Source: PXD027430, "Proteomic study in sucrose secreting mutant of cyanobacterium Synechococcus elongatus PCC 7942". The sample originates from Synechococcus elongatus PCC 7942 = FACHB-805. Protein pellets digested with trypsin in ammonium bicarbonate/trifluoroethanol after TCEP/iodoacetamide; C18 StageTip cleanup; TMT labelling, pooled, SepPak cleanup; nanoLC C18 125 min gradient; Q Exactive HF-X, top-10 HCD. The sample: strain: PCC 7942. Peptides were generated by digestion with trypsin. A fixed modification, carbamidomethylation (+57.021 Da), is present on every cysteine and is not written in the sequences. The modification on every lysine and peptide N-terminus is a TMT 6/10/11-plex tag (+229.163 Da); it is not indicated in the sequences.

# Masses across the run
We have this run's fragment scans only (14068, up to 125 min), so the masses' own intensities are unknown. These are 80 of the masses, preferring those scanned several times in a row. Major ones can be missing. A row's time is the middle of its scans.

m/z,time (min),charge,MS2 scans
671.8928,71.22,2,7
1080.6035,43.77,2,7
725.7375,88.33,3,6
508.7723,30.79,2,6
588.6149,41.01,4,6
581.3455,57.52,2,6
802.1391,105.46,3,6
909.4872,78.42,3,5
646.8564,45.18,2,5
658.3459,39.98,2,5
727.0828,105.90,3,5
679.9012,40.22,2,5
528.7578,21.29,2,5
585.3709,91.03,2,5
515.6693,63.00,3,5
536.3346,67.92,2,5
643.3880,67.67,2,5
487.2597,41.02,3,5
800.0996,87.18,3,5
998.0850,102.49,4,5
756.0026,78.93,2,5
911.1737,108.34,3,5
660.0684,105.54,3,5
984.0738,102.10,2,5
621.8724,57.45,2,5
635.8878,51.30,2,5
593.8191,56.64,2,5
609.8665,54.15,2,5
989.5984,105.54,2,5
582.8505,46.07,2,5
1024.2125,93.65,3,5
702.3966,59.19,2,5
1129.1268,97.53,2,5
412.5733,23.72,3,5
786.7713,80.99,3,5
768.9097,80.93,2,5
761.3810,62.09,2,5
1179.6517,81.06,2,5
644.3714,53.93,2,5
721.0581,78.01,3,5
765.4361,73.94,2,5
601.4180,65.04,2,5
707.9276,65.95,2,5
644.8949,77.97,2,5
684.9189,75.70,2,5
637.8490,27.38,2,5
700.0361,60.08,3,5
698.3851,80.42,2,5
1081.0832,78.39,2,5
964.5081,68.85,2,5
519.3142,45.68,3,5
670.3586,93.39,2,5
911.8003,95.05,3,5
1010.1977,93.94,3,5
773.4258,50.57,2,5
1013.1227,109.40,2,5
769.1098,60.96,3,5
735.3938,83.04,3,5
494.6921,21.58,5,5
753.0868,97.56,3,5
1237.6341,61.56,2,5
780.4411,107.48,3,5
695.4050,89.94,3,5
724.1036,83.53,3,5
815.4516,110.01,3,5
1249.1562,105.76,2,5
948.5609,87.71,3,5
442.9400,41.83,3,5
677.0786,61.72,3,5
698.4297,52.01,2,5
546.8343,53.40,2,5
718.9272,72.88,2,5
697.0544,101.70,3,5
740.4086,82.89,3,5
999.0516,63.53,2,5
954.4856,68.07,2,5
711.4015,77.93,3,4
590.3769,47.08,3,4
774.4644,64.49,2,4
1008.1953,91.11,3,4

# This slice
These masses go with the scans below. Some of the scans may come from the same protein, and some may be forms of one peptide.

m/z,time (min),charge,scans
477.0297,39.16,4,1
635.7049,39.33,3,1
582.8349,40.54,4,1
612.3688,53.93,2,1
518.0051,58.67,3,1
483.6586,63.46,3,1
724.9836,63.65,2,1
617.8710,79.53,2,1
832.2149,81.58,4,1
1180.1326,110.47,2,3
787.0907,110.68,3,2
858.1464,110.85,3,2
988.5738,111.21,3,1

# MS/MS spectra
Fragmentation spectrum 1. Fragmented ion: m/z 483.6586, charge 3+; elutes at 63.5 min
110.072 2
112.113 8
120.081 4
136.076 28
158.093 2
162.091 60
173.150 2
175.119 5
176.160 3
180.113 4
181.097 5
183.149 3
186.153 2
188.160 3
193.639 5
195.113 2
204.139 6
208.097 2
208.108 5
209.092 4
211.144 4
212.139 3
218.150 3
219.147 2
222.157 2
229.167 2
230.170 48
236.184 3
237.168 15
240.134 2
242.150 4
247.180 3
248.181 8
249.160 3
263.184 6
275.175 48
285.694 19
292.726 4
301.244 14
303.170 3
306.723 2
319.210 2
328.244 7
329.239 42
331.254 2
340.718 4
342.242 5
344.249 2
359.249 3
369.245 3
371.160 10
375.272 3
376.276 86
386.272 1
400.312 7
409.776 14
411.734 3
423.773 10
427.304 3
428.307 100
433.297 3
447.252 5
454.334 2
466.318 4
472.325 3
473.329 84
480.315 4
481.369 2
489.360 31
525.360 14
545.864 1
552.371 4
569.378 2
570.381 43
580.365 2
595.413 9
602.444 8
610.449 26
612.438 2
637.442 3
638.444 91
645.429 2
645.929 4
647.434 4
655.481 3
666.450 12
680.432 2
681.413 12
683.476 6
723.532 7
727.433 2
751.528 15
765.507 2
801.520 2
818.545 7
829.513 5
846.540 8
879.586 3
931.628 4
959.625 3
Assignments: 376.276: y1+, 473.329: y2+, 237.168: y2++, 570.381: y3+, 285.694: y3++, 329.239: b1+, 428.307: b2+, 525.360: b3+, 638.444: b4+, 751.528: b5+, 879.586: b6+, 359.249: y1-NH3+, 552.371: y3-H2O+, 680.432: y4-H2O+, 681.413: y4-NH3+, 301.244: a1+, 400.312: a2+, 610.449: a4+, 723.532: a5+, 183.149: internal-PL-CO, 195.113: internal-PP, 211.144: internal-PL, 242.150: internal-IQ, 230.170: intact tag
Plausible peptides:
  VVPLIQPPK	99%
Probably co-isolated: RLLAYILK, charge 3, m/z 483.33; its peaks: 489.360: y2+, 602.444: y3+, 612.438: b3+, 683.476: b4+, 765.507: y4+, 846.540: b5+, 959.625: b6+

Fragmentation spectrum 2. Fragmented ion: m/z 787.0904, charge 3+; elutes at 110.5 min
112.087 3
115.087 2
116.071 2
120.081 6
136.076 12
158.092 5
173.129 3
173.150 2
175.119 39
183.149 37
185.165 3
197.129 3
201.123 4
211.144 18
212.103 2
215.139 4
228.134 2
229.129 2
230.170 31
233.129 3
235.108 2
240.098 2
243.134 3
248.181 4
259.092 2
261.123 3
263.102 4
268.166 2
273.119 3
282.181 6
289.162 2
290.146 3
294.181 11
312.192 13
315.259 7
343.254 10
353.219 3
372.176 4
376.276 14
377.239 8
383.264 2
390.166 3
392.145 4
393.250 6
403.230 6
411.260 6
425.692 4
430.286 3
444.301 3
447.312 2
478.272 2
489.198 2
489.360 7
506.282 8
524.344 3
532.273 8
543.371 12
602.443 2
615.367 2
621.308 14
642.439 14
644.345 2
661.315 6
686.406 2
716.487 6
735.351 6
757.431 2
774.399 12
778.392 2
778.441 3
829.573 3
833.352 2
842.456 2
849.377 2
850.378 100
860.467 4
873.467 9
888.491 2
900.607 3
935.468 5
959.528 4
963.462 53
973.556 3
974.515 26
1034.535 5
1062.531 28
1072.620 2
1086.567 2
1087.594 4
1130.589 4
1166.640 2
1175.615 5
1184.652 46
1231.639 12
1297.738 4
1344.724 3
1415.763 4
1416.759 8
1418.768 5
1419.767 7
Assignments: 175.119: y1+, 290.146: y2+, 403.230: y3+, 532.273: y4+, 661.315: y5+, 774.399: y6+, 873.467: y7+, 974.515: y8+, 1087.594: y9+, 1184.652: y10+, 1297.738: y11+, 377.239: b1+, 506.282: b2+, 621.308: b3+, 735.351: b4+, 850.378: b5+, 963.462: b6+, 1062.531: b7+, 1175.615: b8+, 158.092: y1-NH3+, 273.119: y2-NH3+, 1166.640: y10-H2O+, 833.352: b5-NH3+, 935.468: a6+, 1034.535: a7+, 173.129: internal-TV-CO, 183.149: internal-IP-CO, 197.129: internal-IT-H2O, 201.123: internal-TV, 211.144: internal-IP, 215.139: internal-IT, 243.134: internal-IE, 259.092: internal-EE, 294.181: internal-PIT-H2O, 312.192: internal-PIT, 372.176: internal-IEE, 411.260: internal-PITV, 524.344: internal-PITVI, 112.087: imm R-NH3, 120.081: imm F, 230.170: intact tag
Plausible peptides:
  FEDNDLVIPITVIEEIDR	99%
Probably co-isolated: ITGNASSIVANAAR, charge 2, m/z 787.45; its peaks: 444.301: b2+, 615.367: b4+, 686.406: b5+, 860.467: b7+, 888.491: y9+, 959.528: y10+, 973.556: b8+, 1072.620: b9+, 1130.589: y12+, 1231.639: y13+

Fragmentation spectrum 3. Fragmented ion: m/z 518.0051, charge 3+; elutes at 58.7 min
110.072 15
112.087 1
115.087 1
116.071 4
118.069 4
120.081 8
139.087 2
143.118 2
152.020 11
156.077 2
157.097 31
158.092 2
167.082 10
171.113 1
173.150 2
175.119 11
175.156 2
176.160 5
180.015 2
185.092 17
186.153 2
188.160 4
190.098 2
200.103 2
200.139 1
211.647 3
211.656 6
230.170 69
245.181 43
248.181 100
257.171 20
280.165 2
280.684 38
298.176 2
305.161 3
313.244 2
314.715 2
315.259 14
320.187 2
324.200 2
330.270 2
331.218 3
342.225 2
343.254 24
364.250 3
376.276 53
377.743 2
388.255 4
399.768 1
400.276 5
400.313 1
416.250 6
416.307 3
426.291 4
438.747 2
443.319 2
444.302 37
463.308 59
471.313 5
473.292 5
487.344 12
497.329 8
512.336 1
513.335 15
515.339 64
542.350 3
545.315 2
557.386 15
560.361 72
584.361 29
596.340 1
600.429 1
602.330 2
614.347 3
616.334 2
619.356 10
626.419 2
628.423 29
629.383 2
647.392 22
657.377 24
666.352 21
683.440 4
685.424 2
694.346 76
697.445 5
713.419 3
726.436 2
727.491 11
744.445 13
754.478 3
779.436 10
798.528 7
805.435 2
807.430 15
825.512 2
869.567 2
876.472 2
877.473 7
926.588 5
Assignments: 376.276: y1+, 513.335: y2+, 257.171: y2++, 626.419: y3+, 683.440: y4+, 342.225: y4++, 754.478: y5+, 377.743: y5++, 825.512: y6+, 331.218: b1+, 444.302: b2+, 557.386: b3+, 628.423: b4+, 727.491: b5+, 798.528: b6+, 869.567: b7+, 926.588: b8+, 426.291: b2-H2O+, 416.307: a2+, 600.429: a4+, 110.072: imm H, 230.170: intact tag
Plausible peptides:
  TLLAVAAGLHK	99%

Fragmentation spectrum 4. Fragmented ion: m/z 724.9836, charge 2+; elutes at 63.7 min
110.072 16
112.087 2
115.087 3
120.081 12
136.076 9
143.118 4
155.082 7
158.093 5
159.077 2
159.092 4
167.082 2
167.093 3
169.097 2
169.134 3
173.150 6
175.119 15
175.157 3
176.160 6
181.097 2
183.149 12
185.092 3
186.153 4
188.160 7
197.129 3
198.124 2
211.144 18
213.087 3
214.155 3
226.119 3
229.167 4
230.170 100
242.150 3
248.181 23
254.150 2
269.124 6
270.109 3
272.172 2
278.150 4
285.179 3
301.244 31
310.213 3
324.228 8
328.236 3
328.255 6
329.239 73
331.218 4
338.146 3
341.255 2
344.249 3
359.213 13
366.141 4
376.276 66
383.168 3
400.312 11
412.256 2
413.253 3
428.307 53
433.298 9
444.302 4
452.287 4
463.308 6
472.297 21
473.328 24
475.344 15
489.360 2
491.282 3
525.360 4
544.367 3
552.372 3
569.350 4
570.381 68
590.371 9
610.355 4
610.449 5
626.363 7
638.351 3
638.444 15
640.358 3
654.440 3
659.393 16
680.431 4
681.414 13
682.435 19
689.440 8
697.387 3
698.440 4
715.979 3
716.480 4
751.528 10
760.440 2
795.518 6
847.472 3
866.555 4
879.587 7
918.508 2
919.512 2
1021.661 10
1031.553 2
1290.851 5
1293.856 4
The same neutral mass as scan 1, at another charge and at about the same time. The peaks in common include scan 1's b2+, b3+, b4+, b5+, b6+, y1+, y2+ and y3+.
Assignments: 376.276: y1+, 473.328: y2+, 570.381: y3+, 698.440: y4+, 1021.661: y7+, 329.239: b1+, 428.307: b2+, 525.360: b3+, 638.444: b4+, 751.528: b5+, 879.587: b6+, 552.372: y3-H2O+, 680.431: y4-H2O+, 681.414: y4-NH3+, 301.244: a1+, 400.312: a2+, 610.449: a4+, 715.979: precursor-H2O++, 169.134: internal-VP-CO, 183.149: internal-PL-CO, 197.129: internal-VP, 198.124: internal-QP-CO, 211.144: internal-PL, 214.155: internal-IQ-CO, 226.119: internal-QP, 242.150: internal-IQ, 310.213: internal-VPL, 324.228: internal-PLI, 452.287: internal-PLIQ, 230.170: intact tag, 716.480: precursor-H2O++ isotope
Plausible peptides:
  VVPLIQPPK	99%

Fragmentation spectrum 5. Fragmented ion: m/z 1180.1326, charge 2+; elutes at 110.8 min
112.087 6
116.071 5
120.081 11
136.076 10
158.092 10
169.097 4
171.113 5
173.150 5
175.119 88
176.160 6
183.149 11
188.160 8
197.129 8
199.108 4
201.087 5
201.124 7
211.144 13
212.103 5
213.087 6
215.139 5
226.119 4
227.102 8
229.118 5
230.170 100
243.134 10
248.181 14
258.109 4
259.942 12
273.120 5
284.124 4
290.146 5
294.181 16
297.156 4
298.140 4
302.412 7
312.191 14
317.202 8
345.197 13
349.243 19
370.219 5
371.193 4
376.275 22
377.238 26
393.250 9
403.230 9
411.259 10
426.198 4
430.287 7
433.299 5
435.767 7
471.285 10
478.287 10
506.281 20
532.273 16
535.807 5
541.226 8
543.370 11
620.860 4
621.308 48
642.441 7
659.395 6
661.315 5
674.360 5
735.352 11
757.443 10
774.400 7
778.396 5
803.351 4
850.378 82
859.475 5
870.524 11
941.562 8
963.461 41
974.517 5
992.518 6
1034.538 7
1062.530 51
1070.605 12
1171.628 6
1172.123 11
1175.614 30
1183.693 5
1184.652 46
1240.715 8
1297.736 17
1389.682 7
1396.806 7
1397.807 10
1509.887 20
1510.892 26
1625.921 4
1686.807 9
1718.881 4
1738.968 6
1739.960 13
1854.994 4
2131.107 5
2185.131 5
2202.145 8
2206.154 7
Same neutral mass as scan 2, in a different charge state and at about the same time. Recurring here: scan 2's y2+, y3+, y4+, y5+, y6+, y8+, y10+ and y11+.
Assignments: 175.119: y1+, 290.146: y2+, 403.230: y3+, 532.273: y4+, 661.315: y5+, 774.400: y6+, 974.517: y8+, 1184.652: y10+, 1297.736: y11+, 1396.806: y12+, 1509.887: y13+, 1738.968: y15+, 377.238: b1+, 506.281: b2+, 621.308: b3+, 735.352: b4+, 850.378: b5+, 963.461: b6+, 1062.530: b7+, 1175.614: b8+, 2185.131: b17+, 158.092: y1-NH3+, 273.120: y2-NH3+, 349.243: a1+, 478.287: a2+, 1034.538: a7+, 1171.628: precursor-NH3++, 183.149: internal-IP-CO, 197.129: internal-IT-H2O, 201.124: internal-TV, 211.144: internal-IP, 215.139: internal-IT, 229.118: internal-DL, 243.134: internal-IE, 294.181: internal-PIT-H2O, 312.191: internal-PIT, 411.259: internal-PITV, 112.087: imm R-NH3, 120.081: imm F, 230.170: intact tag, 1172.123: precursor-NH3++ isotope, 1397.807: y12+ isotope, 1510.892: y13+ isotope
Plausible peptides:
  FEDNDLVIPITVIEEIDR	99%

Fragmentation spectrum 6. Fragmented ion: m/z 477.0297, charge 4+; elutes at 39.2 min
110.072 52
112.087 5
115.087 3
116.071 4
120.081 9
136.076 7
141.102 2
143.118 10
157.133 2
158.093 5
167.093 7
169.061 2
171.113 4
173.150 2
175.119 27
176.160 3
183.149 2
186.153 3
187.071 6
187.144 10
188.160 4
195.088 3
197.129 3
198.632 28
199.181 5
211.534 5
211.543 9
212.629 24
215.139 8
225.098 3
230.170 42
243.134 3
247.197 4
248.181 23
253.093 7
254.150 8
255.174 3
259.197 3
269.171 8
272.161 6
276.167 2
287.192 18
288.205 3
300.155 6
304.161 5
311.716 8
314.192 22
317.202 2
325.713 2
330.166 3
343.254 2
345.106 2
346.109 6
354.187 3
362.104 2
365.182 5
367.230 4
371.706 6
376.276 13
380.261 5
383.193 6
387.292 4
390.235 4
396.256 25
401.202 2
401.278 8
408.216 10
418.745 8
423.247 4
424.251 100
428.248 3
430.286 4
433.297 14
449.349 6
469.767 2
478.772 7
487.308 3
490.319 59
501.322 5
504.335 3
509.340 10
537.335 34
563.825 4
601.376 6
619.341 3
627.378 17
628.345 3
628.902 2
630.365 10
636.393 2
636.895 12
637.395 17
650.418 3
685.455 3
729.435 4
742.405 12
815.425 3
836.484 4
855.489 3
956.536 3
Assignments: 376.276: y1+, 433.297: y2+, 490.319: y3+, 627.378: y4+, 314.192: y4++, 742.405: y5+, 371.706: y5++, 855.489: y6+, 428.248: y6++, 956.536: y7+, 478.772: y7++, 563.825: y9++, 628.345: y10++, 287.192: b1+, 424.251: b2+, 212.629: b2++, 537.335: b3+, 269.171: b3++, 650.418: b4+, 325.713: b4++, 390.235: b5++, 836.484: b6+, 418.745: b6++, 469.767: y7-H2O++, 619.341: y10-H2O++, 259.197: a1+, 396.256: a2+, 509.340: a3+, 143.118: internal-GI-CO, 167.093: internal-HG-CO, 169.061: internal-EG-H2O, 171.113: internal-GI, 187.071: internal-EG, 187.144: internal-IT-CO, 195.088: internal-HG, 197.129: internal-IT-H2O, 215.139: internal-IT, 225.098: internal-DH-CO, 243.134: internal-IE, 253.093: internal-DH, 254.150: internal-GIT-H2O, 272.161: internal-GIT, 300.155: internal-IEG, 330.166: internal-TLD, 401.202: internal-EGIT, 110.072: imm H, 230.170: intact tag
Plausible peptides:
  GHLIEGITLDHGGK	99%

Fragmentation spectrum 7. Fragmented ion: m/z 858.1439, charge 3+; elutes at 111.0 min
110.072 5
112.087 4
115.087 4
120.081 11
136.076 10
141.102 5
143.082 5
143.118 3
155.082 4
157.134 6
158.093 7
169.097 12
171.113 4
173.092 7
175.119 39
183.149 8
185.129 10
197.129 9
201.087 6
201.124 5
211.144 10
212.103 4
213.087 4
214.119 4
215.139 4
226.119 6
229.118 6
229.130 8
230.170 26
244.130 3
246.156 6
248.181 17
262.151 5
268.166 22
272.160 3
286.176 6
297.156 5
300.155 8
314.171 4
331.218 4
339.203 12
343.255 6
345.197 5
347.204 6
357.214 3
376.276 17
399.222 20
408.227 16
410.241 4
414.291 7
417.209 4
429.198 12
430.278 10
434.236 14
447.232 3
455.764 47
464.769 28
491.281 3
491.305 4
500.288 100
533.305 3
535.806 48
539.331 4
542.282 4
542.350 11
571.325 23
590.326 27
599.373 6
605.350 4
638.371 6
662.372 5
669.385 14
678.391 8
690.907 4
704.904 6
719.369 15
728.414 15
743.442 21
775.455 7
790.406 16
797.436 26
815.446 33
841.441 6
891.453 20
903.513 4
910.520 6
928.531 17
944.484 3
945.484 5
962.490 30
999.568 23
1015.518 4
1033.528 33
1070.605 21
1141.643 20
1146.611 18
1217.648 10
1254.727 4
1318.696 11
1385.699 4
Assignments: 175.119: y1+, 246.156: y2+, 347.204: y3+, 434.236: y4+, 533.305: y5+, 590.326: y6+, 719.369: y7+, 790.406: y8+, 891.453: y9+, 962.490: y10+, 1033.528: y11+, 1146.611: y12+, 1217.648: y13+, 1318.696: y14+, 343.255: b1+, 414.291: b2+, 542.350: b3+, 599.373: b4+, 728.414: b5+, 815.446: b6+, 928.531: b7+, 999.568: b8+, 1070.605: b9+, 1141.643: b10+, 1254.727: b11+, 158.093: y1-NH3+, 229.130: y2-NH3+, 417.209: y4-NH3+, 944.484: y10-H2O+, 1015.518: y11-H2O+, 797.436: b6-H2O+, 910.520: b7-H2O+, 214.119: internal-AAA, 226.119: internal-AAT-H2O, 244.130: internal-AAT, 268.166: internal-ALT-H2O, 272.160: internal-SLA, 286.176: internal-ALT, 357.214: internal-AALT, 112.087: imm R-NH3, 230.170: intact tag
Plausible peptides:
  LAQGESLAAALTAIAATAEGVSTAR	99%

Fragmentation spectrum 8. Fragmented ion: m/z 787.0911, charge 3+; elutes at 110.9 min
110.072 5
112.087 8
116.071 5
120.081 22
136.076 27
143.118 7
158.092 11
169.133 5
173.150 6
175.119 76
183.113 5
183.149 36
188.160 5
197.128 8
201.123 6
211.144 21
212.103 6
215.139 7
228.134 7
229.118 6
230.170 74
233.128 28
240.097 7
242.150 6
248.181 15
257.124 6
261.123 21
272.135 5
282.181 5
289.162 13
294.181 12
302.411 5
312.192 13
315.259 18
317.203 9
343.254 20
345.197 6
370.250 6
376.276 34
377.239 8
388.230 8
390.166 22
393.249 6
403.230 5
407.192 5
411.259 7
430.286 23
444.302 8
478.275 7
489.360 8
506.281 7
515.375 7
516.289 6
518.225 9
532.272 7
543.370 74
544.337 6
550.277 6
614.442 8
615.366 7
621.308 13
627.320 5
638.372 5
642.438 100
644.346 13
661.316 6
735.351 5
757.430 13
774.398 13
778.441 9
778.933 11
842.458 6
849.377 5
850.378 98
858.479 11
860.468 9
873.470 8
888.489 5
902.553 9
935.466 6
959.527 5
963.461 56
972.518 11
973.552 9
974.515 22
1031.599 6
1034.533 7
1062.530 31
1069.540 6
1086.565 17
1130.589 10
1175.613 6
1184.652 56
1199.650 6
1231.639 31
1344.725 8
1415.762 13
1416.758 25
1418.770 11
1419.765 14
The same neutral mass as scan 5, in a different charge state and at about the same time. The peaks in common include that scan's b8+, y1+, y3+, y4+, y5+, y6+, y8+ and y10+.
Assignments: 175.119: y1+, 403.230: y3+, 532.272: y4+, 661.316: y5+, 774.398: y6+, 873.470: y7+, 974.515: y8+, 1184.652: y10+, 377.239: b1+, 506.281: b2+, 621.308: b3+, 735.351: b4+, 850.378: b5+, 963.461: b6+, 1062.530: b7+, 1175.613: b8+, 158.092: y1-NH3+, 272.135: y2-H2O+, 935.466: a6+, 1034.533: a7+, 294.181: internal-PIT-H2O, 312.192: internal-PIT, 411.259: internal-PITV, 112.087: imm R-NH3, 120.081: imm F, 230.170: intact tag
Plausible peptides:
  FEDNDLVIPITVIEEIDR	99%
Probably co-isolated: ITGNASSIVANAAR, charge 2, m/z 787.45; its peaks: 444.302: b2+, 615.366: b4+, 860.468: b7+, 888.489: y9+, 959.527: y10+, 973.552: b8+, 1130.589: y12+, 1231.639: y13+

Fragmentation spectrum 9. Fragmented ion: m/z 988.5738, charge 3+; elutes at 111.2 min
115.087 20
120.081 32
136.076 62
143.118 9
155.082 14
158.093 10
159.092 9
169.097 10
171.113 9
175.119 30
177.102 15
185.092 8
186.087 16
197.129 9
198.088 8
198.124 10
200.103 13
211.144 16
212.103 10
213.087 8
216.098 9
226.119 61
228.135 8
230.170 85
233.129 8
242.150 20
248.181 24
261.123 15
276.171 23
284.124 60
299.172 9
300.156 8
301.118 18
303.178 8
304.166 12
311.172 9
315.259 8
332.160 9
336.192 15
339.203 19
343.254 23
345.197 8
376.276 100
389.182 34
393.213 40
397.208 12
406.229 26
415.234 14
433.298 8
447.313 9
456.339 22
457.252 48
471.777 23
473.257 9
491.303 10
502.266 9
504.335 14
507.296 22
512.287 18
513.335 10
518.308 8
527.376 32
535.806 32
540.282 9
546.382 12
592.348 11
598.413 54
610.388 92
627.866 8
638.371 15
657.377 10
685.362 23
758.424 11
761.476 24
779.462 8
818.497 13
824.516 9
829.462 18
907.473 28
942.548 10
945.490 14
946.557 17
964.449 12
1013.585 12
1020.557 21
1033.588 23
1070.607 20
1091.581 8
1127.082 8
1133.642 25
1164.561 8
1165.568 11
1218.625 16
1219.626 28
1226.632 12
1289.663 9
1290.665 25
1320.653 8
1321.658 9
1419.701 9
Assignments: 376.276: y1+, 513.335: y2+, 610.388: y3+, 824.516: y5+, 473.257: b3+, 657.377: b5+, 758.424: b6+, 829.462: b7+, 942.548: b8+, 1013.585: b9+, 1070.607: b10+, 120.081: imm F, 230.170: intact tag
Plausible peptides:
  GADLATALAGLAAIGVQGFNVTIPHK	90%

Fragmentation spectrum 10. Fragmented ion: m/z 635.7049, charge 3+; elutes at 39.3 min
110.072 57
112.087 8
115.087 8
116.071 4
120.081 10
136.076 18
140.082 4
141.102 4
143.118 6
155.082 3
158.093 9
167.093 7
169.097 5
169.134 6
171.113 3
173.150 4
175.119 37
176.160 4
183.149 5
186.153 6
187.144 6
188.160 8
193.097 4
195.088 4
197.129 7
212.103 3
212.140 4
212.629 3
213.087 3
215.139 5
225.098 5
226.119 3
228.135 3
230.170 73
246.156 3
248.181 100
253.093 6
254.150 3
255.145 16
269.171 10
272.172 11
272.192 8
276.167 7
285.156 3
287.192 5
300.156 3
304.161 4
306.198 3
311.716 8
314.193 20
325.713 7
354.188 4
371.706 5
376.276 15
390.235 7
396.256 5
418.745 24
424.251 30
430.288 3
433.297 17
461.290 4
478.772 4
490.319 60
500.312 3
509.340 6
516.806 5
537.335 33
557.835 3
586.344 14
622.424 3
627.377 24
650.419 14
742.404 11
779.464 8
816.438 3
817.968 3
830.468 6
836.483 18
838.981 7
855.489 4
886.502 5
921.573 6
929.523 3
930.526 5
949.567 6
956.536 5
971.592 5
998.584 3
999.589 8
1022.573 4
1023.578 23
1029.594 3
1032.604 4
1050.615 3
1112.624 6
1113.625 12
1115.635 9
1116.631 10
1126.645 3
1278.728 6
The same neutral mass as scan 6, in a different charge state and at about the same time. The peaks in common include scan 6's y3+, y4+, y4++, y5+, y5++, y6+, y7+ and y7++.
Assignments: 376.276: y1+, 433.297: y2+, 490.319: y3+, 627.377: y4+, 314.193: y4++, 742.404: y5+, 371.706: y5++, 855.489: y6+, 956.536: y7+, 478.772: y7++, 1126.645: y9+, 287.192: b1+, 424.251: b2+, 212.629: b2++, 537.335: b3+, 269.171: b3++, 650.419: b4+, 325.713: b4++, 779.464: b5+, 390.235: b5++, 836.483: b6+, 418.745: b6++, 949.567: b7+, 1050.615: b8+, 1278.728: b10+, 1032.604: b8-H2O+, 516.806: b8-H2O++, 396.256: a2+, 509.340: a3+, 622.424: a4+, 921.573: a7+, 143.118: internal-GI-CO, 167.093: internal-HG-CO, 171.113: internal-GI, 187.144: internal-IT-CO, 195.088: internal-HG, 197.129: internal-IT-H2O, 215.139: internal-IT, 225.098: internal-DH-CO, 253.093: internal-DH, 300.156: internal-IEG, 110.072: imm H, 230.170: intact tag
Plausible peptides:
  GHLIEGITLDHGGK	99%

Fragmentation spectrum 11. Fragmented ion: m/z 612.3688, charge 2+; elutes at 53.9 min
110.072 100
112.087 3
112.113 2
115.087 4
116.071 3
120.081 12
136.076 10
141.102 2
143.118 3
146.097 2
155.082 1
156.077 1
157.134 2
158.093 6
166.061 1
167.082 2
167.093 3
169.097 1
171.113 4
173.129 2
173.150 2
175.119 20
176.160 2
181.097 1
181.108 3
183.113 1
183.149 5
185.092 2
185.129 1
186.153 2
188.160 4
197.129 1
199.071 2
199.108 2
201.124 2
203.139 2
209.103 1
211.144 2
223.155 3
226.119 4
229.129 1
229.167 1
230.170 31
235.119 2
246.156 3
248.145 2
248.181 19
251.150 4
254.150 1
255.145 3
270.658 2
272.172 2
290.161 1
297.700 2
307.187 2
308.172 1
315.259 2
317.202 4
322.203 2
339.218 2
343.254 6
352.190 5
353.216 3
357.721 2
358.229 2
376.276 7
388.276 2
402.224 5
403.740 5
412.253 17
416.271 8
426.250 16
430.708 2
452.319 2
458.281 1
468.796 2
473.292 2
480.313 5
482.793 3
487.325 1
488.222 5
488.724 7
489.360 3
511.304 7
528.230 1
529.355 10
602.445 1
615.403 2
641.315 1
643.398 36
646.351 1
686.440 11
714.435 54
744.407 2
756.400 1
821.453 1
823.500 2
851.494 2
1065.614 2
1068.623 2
Assignments: 203.139: y2+, 317.202: b1+, 416.271: b2+, 529.355: b3+, 643.398: b4+, 714.435: b5+, 851.494: b6+, 426.250: b6++, 482.793: b7++, 511.304: b8++, 185.129: y2-H2O+, 388.276: a2+, 615.403: a4+, 686.440: a5+, 823.500: a6+, 143.118: internal-LG-CO, 171.113: internal-LG, 181.108: internal-AH-CO, 209.103: internal-AH, 223.155: internal-HL-CO, 251.150: internal-HL, 308.172: internal-HLG, 110.072: imm H, 230.170: intact tag
Plausible peptides:
  SVLNAHLGLA	99%

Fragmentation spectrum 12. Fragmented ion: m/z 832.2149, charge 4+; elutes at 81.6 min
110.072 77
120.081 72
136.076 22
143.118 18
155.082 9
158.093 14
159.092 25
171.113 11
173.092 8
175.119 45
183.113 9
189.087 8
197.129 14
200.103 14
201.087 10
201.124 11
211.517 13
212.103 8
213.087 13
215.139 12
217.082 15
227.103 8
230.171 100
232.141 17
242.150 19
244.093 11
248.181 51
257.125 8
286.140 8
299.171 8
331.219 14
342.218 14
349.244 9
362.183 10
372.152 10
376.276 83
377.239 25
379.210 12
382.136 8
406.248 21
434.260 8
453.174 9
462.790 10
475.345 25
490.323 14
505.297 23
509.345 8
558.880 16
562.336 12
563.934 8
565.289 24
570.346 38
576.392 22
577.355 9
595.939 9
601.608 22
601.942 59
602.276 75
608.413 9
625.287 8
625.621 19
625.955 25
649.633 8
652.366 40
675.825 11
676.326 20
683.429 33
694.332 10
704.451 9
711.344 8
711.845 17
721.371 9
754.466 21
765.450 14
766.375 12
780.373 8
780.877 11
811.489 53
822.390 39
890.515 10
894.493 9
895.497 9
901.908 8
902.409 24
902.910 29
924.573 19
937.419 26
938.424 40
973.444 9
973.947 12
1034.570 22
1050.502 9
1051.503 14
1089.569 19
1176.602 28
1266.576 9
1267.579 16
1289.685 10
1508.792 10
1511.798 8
Assignments: 376.276: y1+, 475.345: y2+, 576.392: y3+, 704.451: y4+, 890.515: y6+, 1034.570: y8+, 331.219: b1+, 570.346: b4+, 683.429: b5+, 754.466: b6+, 811.489: b7+, 924.573: b8+, 230.171: intact tag
Plausible peptides:
  TPAAIAGLQAGDIITAQAGQTLGSGEQTVK	90%

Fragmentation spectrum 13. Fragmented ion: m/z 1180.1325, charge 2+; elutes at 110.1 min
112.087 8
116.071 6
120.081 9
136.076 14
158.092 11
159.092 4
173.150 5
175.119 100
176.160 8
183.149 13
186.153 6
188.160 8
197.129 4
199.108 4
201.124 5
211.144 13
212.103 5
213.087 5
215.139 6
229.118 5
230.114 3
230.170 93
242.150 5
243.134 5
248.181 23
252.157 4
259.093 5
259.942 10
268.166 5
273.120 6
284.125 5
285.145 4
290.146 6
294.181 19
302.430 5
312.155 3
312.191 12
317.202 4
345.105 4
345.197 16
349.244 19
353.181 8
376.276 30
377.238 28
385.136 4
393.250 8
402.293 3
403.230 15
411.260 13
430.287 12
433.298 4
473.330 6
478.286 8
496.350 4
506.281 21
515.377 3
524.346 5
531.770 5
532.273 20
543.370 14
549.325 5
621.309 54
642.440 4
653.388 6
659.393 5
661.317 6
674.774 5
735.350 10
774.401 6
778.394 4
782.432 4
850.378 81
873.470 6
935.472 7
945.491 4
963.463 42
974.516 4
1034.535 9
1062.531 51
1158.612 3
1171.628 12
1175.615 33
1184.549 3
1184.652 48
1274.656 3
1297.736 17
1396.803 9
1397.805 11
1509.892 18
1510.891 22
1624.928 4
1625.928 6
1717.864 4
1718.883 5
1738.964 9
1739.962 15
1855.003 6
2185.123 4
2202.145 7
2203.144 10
Same precursor as scan 5. Recurring here: scan 5's y5+, y6+, y8+, y10+, y11+, y12+, y13+ and y15+.
Assignments: 175.119: y1+, 290.146: y2+, 403.230: y3+, 532.273: y4+, 661.317: y5+, 774.401: y6+, 873.470: y7+, 974.516: y8+, 1184.652: y10+, 1297.736: y11+, 1396.803: y12+, 1509.892: y13+, 1624.928: y14+, 1738.964: y15+, 377.238: b1+, 506.281: b2+, 621.309: b3+, 735.350: b4+, 850.378: b5+, 963.463: b6+, 1062.531: b7+, 1175.615: b8+, 158.092: y1-NH3+, 273.120: y2-NH3+, 349.244: a1+, 478.286: a2+, 935.472: a6+, 1034.535: a7+, 1171.628: precursor-NH3++, 183.149: internal-IP-CO, 197.129: internal-IT-H2O, 201.124: internal-TV, 211.144: internal-IP, 215.139: internal-IT, 229.118: internal-DL, 243.134: internal-IE, 259.093: internal-EE, 294.181: internal-PIT-H2O, 312.191: internal-PIT, 345.105: internal-DND, 411.260: internal-PITV, 524.346: internal-PITVI, 653.388: internal-PITVIE, 112.087: imm R-NH3, 120.081: imm F, 230.170: intact tag, 1397.805: y12+ isotope, 1510.891: y13+ isotope, 1625.928: y14+ isotope, 1739.962: y15+ isotope
Plausible peptides:
  FEDNDLVIPITVIEEIDR	99%

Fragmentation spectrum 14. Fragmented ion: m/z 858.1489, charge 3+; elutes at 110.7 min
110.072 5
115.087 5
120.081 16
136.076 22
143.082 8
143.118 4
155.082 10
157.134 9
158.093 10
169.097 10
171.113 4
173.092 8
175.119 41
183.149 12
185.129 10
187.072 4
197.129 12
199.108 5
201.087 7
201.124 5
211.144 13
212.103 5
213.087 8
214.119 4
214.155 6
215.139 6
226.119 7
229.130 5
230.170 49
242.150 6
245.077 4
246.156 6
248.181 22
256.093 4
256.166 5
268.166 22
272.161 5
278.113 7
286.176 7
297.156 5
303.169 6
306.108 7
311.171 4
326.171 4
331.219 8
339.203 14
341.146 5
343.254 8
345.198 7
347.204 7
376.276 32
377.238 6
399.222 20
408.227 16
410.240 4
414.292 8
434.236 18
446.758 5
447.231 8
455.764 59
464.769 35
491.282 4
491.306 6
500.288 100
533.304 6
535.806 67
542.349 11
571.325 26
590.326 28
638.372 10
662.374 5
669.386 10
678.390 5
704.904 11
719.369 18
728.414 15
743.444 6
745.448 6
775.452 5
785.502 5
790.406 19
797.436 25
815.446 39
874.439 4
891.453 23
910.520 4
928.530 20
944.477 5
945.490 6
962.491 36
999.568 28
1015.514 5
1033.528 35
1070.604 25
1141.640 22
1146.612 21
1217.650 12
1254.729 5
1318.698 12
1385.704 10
The same precursor as scan 7 and at about the same time. The peaks in common include that scan's y7+, y8+, y9+, y10+, y11+, y12+, y13+ and y14+.
Assignments: 175.119: y1+, 246.156: y2+, 347.204: y3+, 434.236: y4+, 533.304: y5+, 590.326: y6+, 719.369: y7+, 790.406: y8+, 891.453: y9+, 962.491: y10+, 1033.528: y11+, 1146.612: y12+, 1217.650: y13+, 1318.698: y14+, 343.254: b1+, 414.292: b2+, 542.349: b3+, 728.414: b5+, 815.446: b6+, 928.530: b7+, 999.568: b8+, 1070.604: b9+, 1141.640: b10+, 1254.729: b11+, 158.093: y1-NH3+, 229.130: y2-NH3+, 944.477: y10-H2O+, 1015.514: y11-H2O+, 797.436: b6-H2O+, 910.520: b7-H2O+, 214.119: internal-AAA, 256.166: internal-LAA, 268.166: internal-ALT-H2O, 272.161: internal-SLA, 286.176: internal-ALT, 230.170: intact tag
Plausible peptides:
  LAQGESLAAALTAIAATAEGVSTAR	90%

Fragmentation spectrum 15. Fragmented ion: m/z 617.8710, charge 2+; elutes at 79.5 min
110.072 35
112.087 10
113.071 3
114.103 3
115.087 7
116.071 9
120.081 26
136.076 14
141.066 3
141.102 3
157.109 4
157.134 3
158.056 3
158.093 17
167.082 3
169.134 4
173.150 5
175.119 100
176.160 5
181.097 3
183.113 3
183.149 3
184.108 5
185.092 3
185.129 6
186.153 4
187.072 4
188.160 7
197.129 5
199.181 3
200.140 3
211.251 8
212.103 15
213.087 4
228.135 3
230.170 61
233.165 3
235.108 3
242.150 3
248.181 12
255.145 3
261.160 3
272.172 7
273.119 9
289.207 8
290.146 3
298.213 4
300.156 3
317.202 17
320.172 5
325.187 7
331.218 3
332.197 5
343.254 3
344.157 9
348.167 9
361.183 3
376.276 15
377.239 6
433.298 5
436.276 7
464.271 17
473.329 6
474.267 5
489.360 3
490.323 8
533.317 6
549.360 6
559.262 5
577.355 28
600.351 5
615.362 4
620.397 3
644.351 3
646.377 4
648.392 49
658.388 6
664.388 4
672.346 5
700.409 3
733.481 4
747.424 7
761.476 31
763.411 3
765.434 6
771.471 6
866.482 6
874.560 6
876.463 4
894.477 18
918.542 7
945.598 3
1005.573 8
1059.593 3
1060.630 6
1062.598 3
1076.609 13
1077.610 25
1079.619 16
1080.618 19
Assignments: 175.119: y1+, 290.146: y2+, 361.183: y3+, 474.267: y4+, 658.388: y6+, 771.471: y7+, 918.542: y8+, 317.202: b1+, 464.271: b2+, 577.355: b3+, 648.392: b4+, 761.476: b5+, 874.560: b6+, 945.598: b7+, 1060.630: b8+, 157.109: y1-H2O+, 158.093: y1-NH3+, 273.119: y2-NH3+, 344.157: y3-NH3+, 377.239: y7-H2O++, 289.207: a1+, 436.276: a2+, 549.360: a3+, 620.397: a4+, 733.481: a5+, 157.134: internal-LA-CO, 185.129: internal-LA, 187.072: internal-AD, 233.165: internal-FL-CO, 261.160: internal-FL, 298.213: internal-LAL, 300.156: internal-LAD, 332.197: internal-FLA, 112.087: imm R-NH3, 120.081: imm F, 230.170: intact tag
Plausible peptides:
  SFLALLADR	99%

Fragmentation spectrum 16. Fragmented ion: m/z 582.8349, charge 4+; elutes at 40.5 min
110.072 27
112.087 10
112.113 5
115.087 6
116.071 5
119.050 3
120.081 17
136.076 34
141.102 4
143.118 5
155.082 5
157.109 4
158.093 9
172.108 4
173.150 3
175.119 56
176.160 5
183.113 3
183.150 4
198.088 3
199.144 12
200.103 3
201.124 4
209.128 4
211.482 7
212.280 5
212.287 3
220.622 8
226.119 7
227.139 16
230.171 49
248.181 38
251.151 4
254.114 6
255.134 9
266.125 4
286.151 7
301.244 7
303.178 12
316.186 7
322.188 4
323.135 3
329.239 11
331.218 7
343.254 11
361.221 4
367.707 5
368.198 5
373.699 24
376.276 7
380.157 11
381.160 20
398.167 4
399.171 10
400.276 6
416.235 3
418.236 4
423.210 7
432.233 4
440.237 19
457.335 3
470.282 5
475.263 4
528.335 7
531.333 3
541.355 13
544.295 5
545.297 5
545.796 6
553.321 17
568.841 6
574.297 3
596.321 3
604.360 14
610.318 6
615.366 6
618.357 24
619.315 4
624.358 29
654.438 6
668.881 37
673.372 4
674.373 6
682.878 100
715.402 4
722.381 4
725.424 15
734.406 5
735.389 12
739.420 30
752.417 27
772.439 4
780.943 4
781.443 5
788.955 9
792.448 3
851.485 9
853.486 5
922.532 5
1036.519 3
Assignments: 175.119: y1+, 303.178: y2+, 440.237: y3+, 220.622: y3++, 553.321: y4+, 624.358: y5+, 752.417: y6+, 851.485: y7+, 329.239: b1+, 400.276: b2+, 528.335: b3+, 615.366: b4+, 470.282: b7++, 618.357: b11++, 682.878: b12++, 739.420: b13++, 788.955: b14++, 157.109: y1-H2O+, 158.093: y1-NH3+, 286.151: y2-NH3+, 423.210: y3-NH3+, 735.389: y6-NH3+, 368.198: y6-NH3++, 922.532: b7-NH3+, 301.244: a1+, 155.082: internal-PG, 172.108: internal-AQ-CO, 200.103: internal-AQ, 226.119: internal-PGA, 251.151: internal-LH, 266.125: internal-HQ, 322.188: internal-ALH, 110.072: imm H, 112.087: imm R-NH3, 230.171: intact tag
Plausible peptides:
  VAQSPARPGAAELVQALHQR	99%

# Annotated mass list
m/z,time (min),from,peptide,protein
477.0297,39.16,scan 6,GHLIEGITLDHGGK,gpsA
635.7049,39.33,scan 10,GHLIEGITLDHGGK,gpsA
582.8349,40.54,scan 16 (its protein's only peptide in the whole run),VAQSPARPGAAELVQALHQR,"HAD-superfamily hydrolase subfamily IA, variant 3 (Q31NI8) (rests on one peptide)"
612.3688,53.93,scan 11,SVLNAHLGLA,aroE
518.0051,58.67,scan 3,TLLAVAAGLHK,gpsA
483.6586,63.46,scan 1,VVPLIQPPK,gpsA
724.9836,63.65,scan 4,VVPLIQPPK,gpsA
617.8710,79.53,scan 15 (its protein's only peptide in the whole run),SFLALLADR,DZANK-type domain-containing protein (Q31ND7) (rests on one peptide)
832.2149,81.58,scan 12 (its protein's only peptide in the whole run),TPAAIAGLQAGDIITAQAGQTLGSGEQTVK,Zinc metalloprotease (Q31R39) (rests on one peptide)
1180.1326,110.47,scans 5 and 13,FEDNDLVIPITVIEEIDR,gpsA
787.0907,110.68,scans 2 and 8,FEDNDLVIPITVIEEIDR,gpsA
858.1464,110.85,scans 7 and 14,LAQGESLAAALTAIAATAEGVSTAR,gpsA
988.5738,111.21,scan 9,GADLATALAGLAAIGVQGFNVTIPHK,aroE

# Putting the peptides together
- Scans 1, 2, 3, 4, 5, 6, 7, 8, 10, 13 and 14: 5 peptides of Glycerol-3-phosphate dehydrogenase [NAD(P)+] (gpsA, A0A0H3K3Z4). These scans cover residues 238-262, 350-367, 393-406, 539-547 and 586-596 of its 770 residues.
- Scans 9 and 11: 2 peptides of Shikimate dehydrogenase (NADP(+)) (aroE, Q31KC2). These scans cover residues 47-72 and 279-288 of its 288 residues.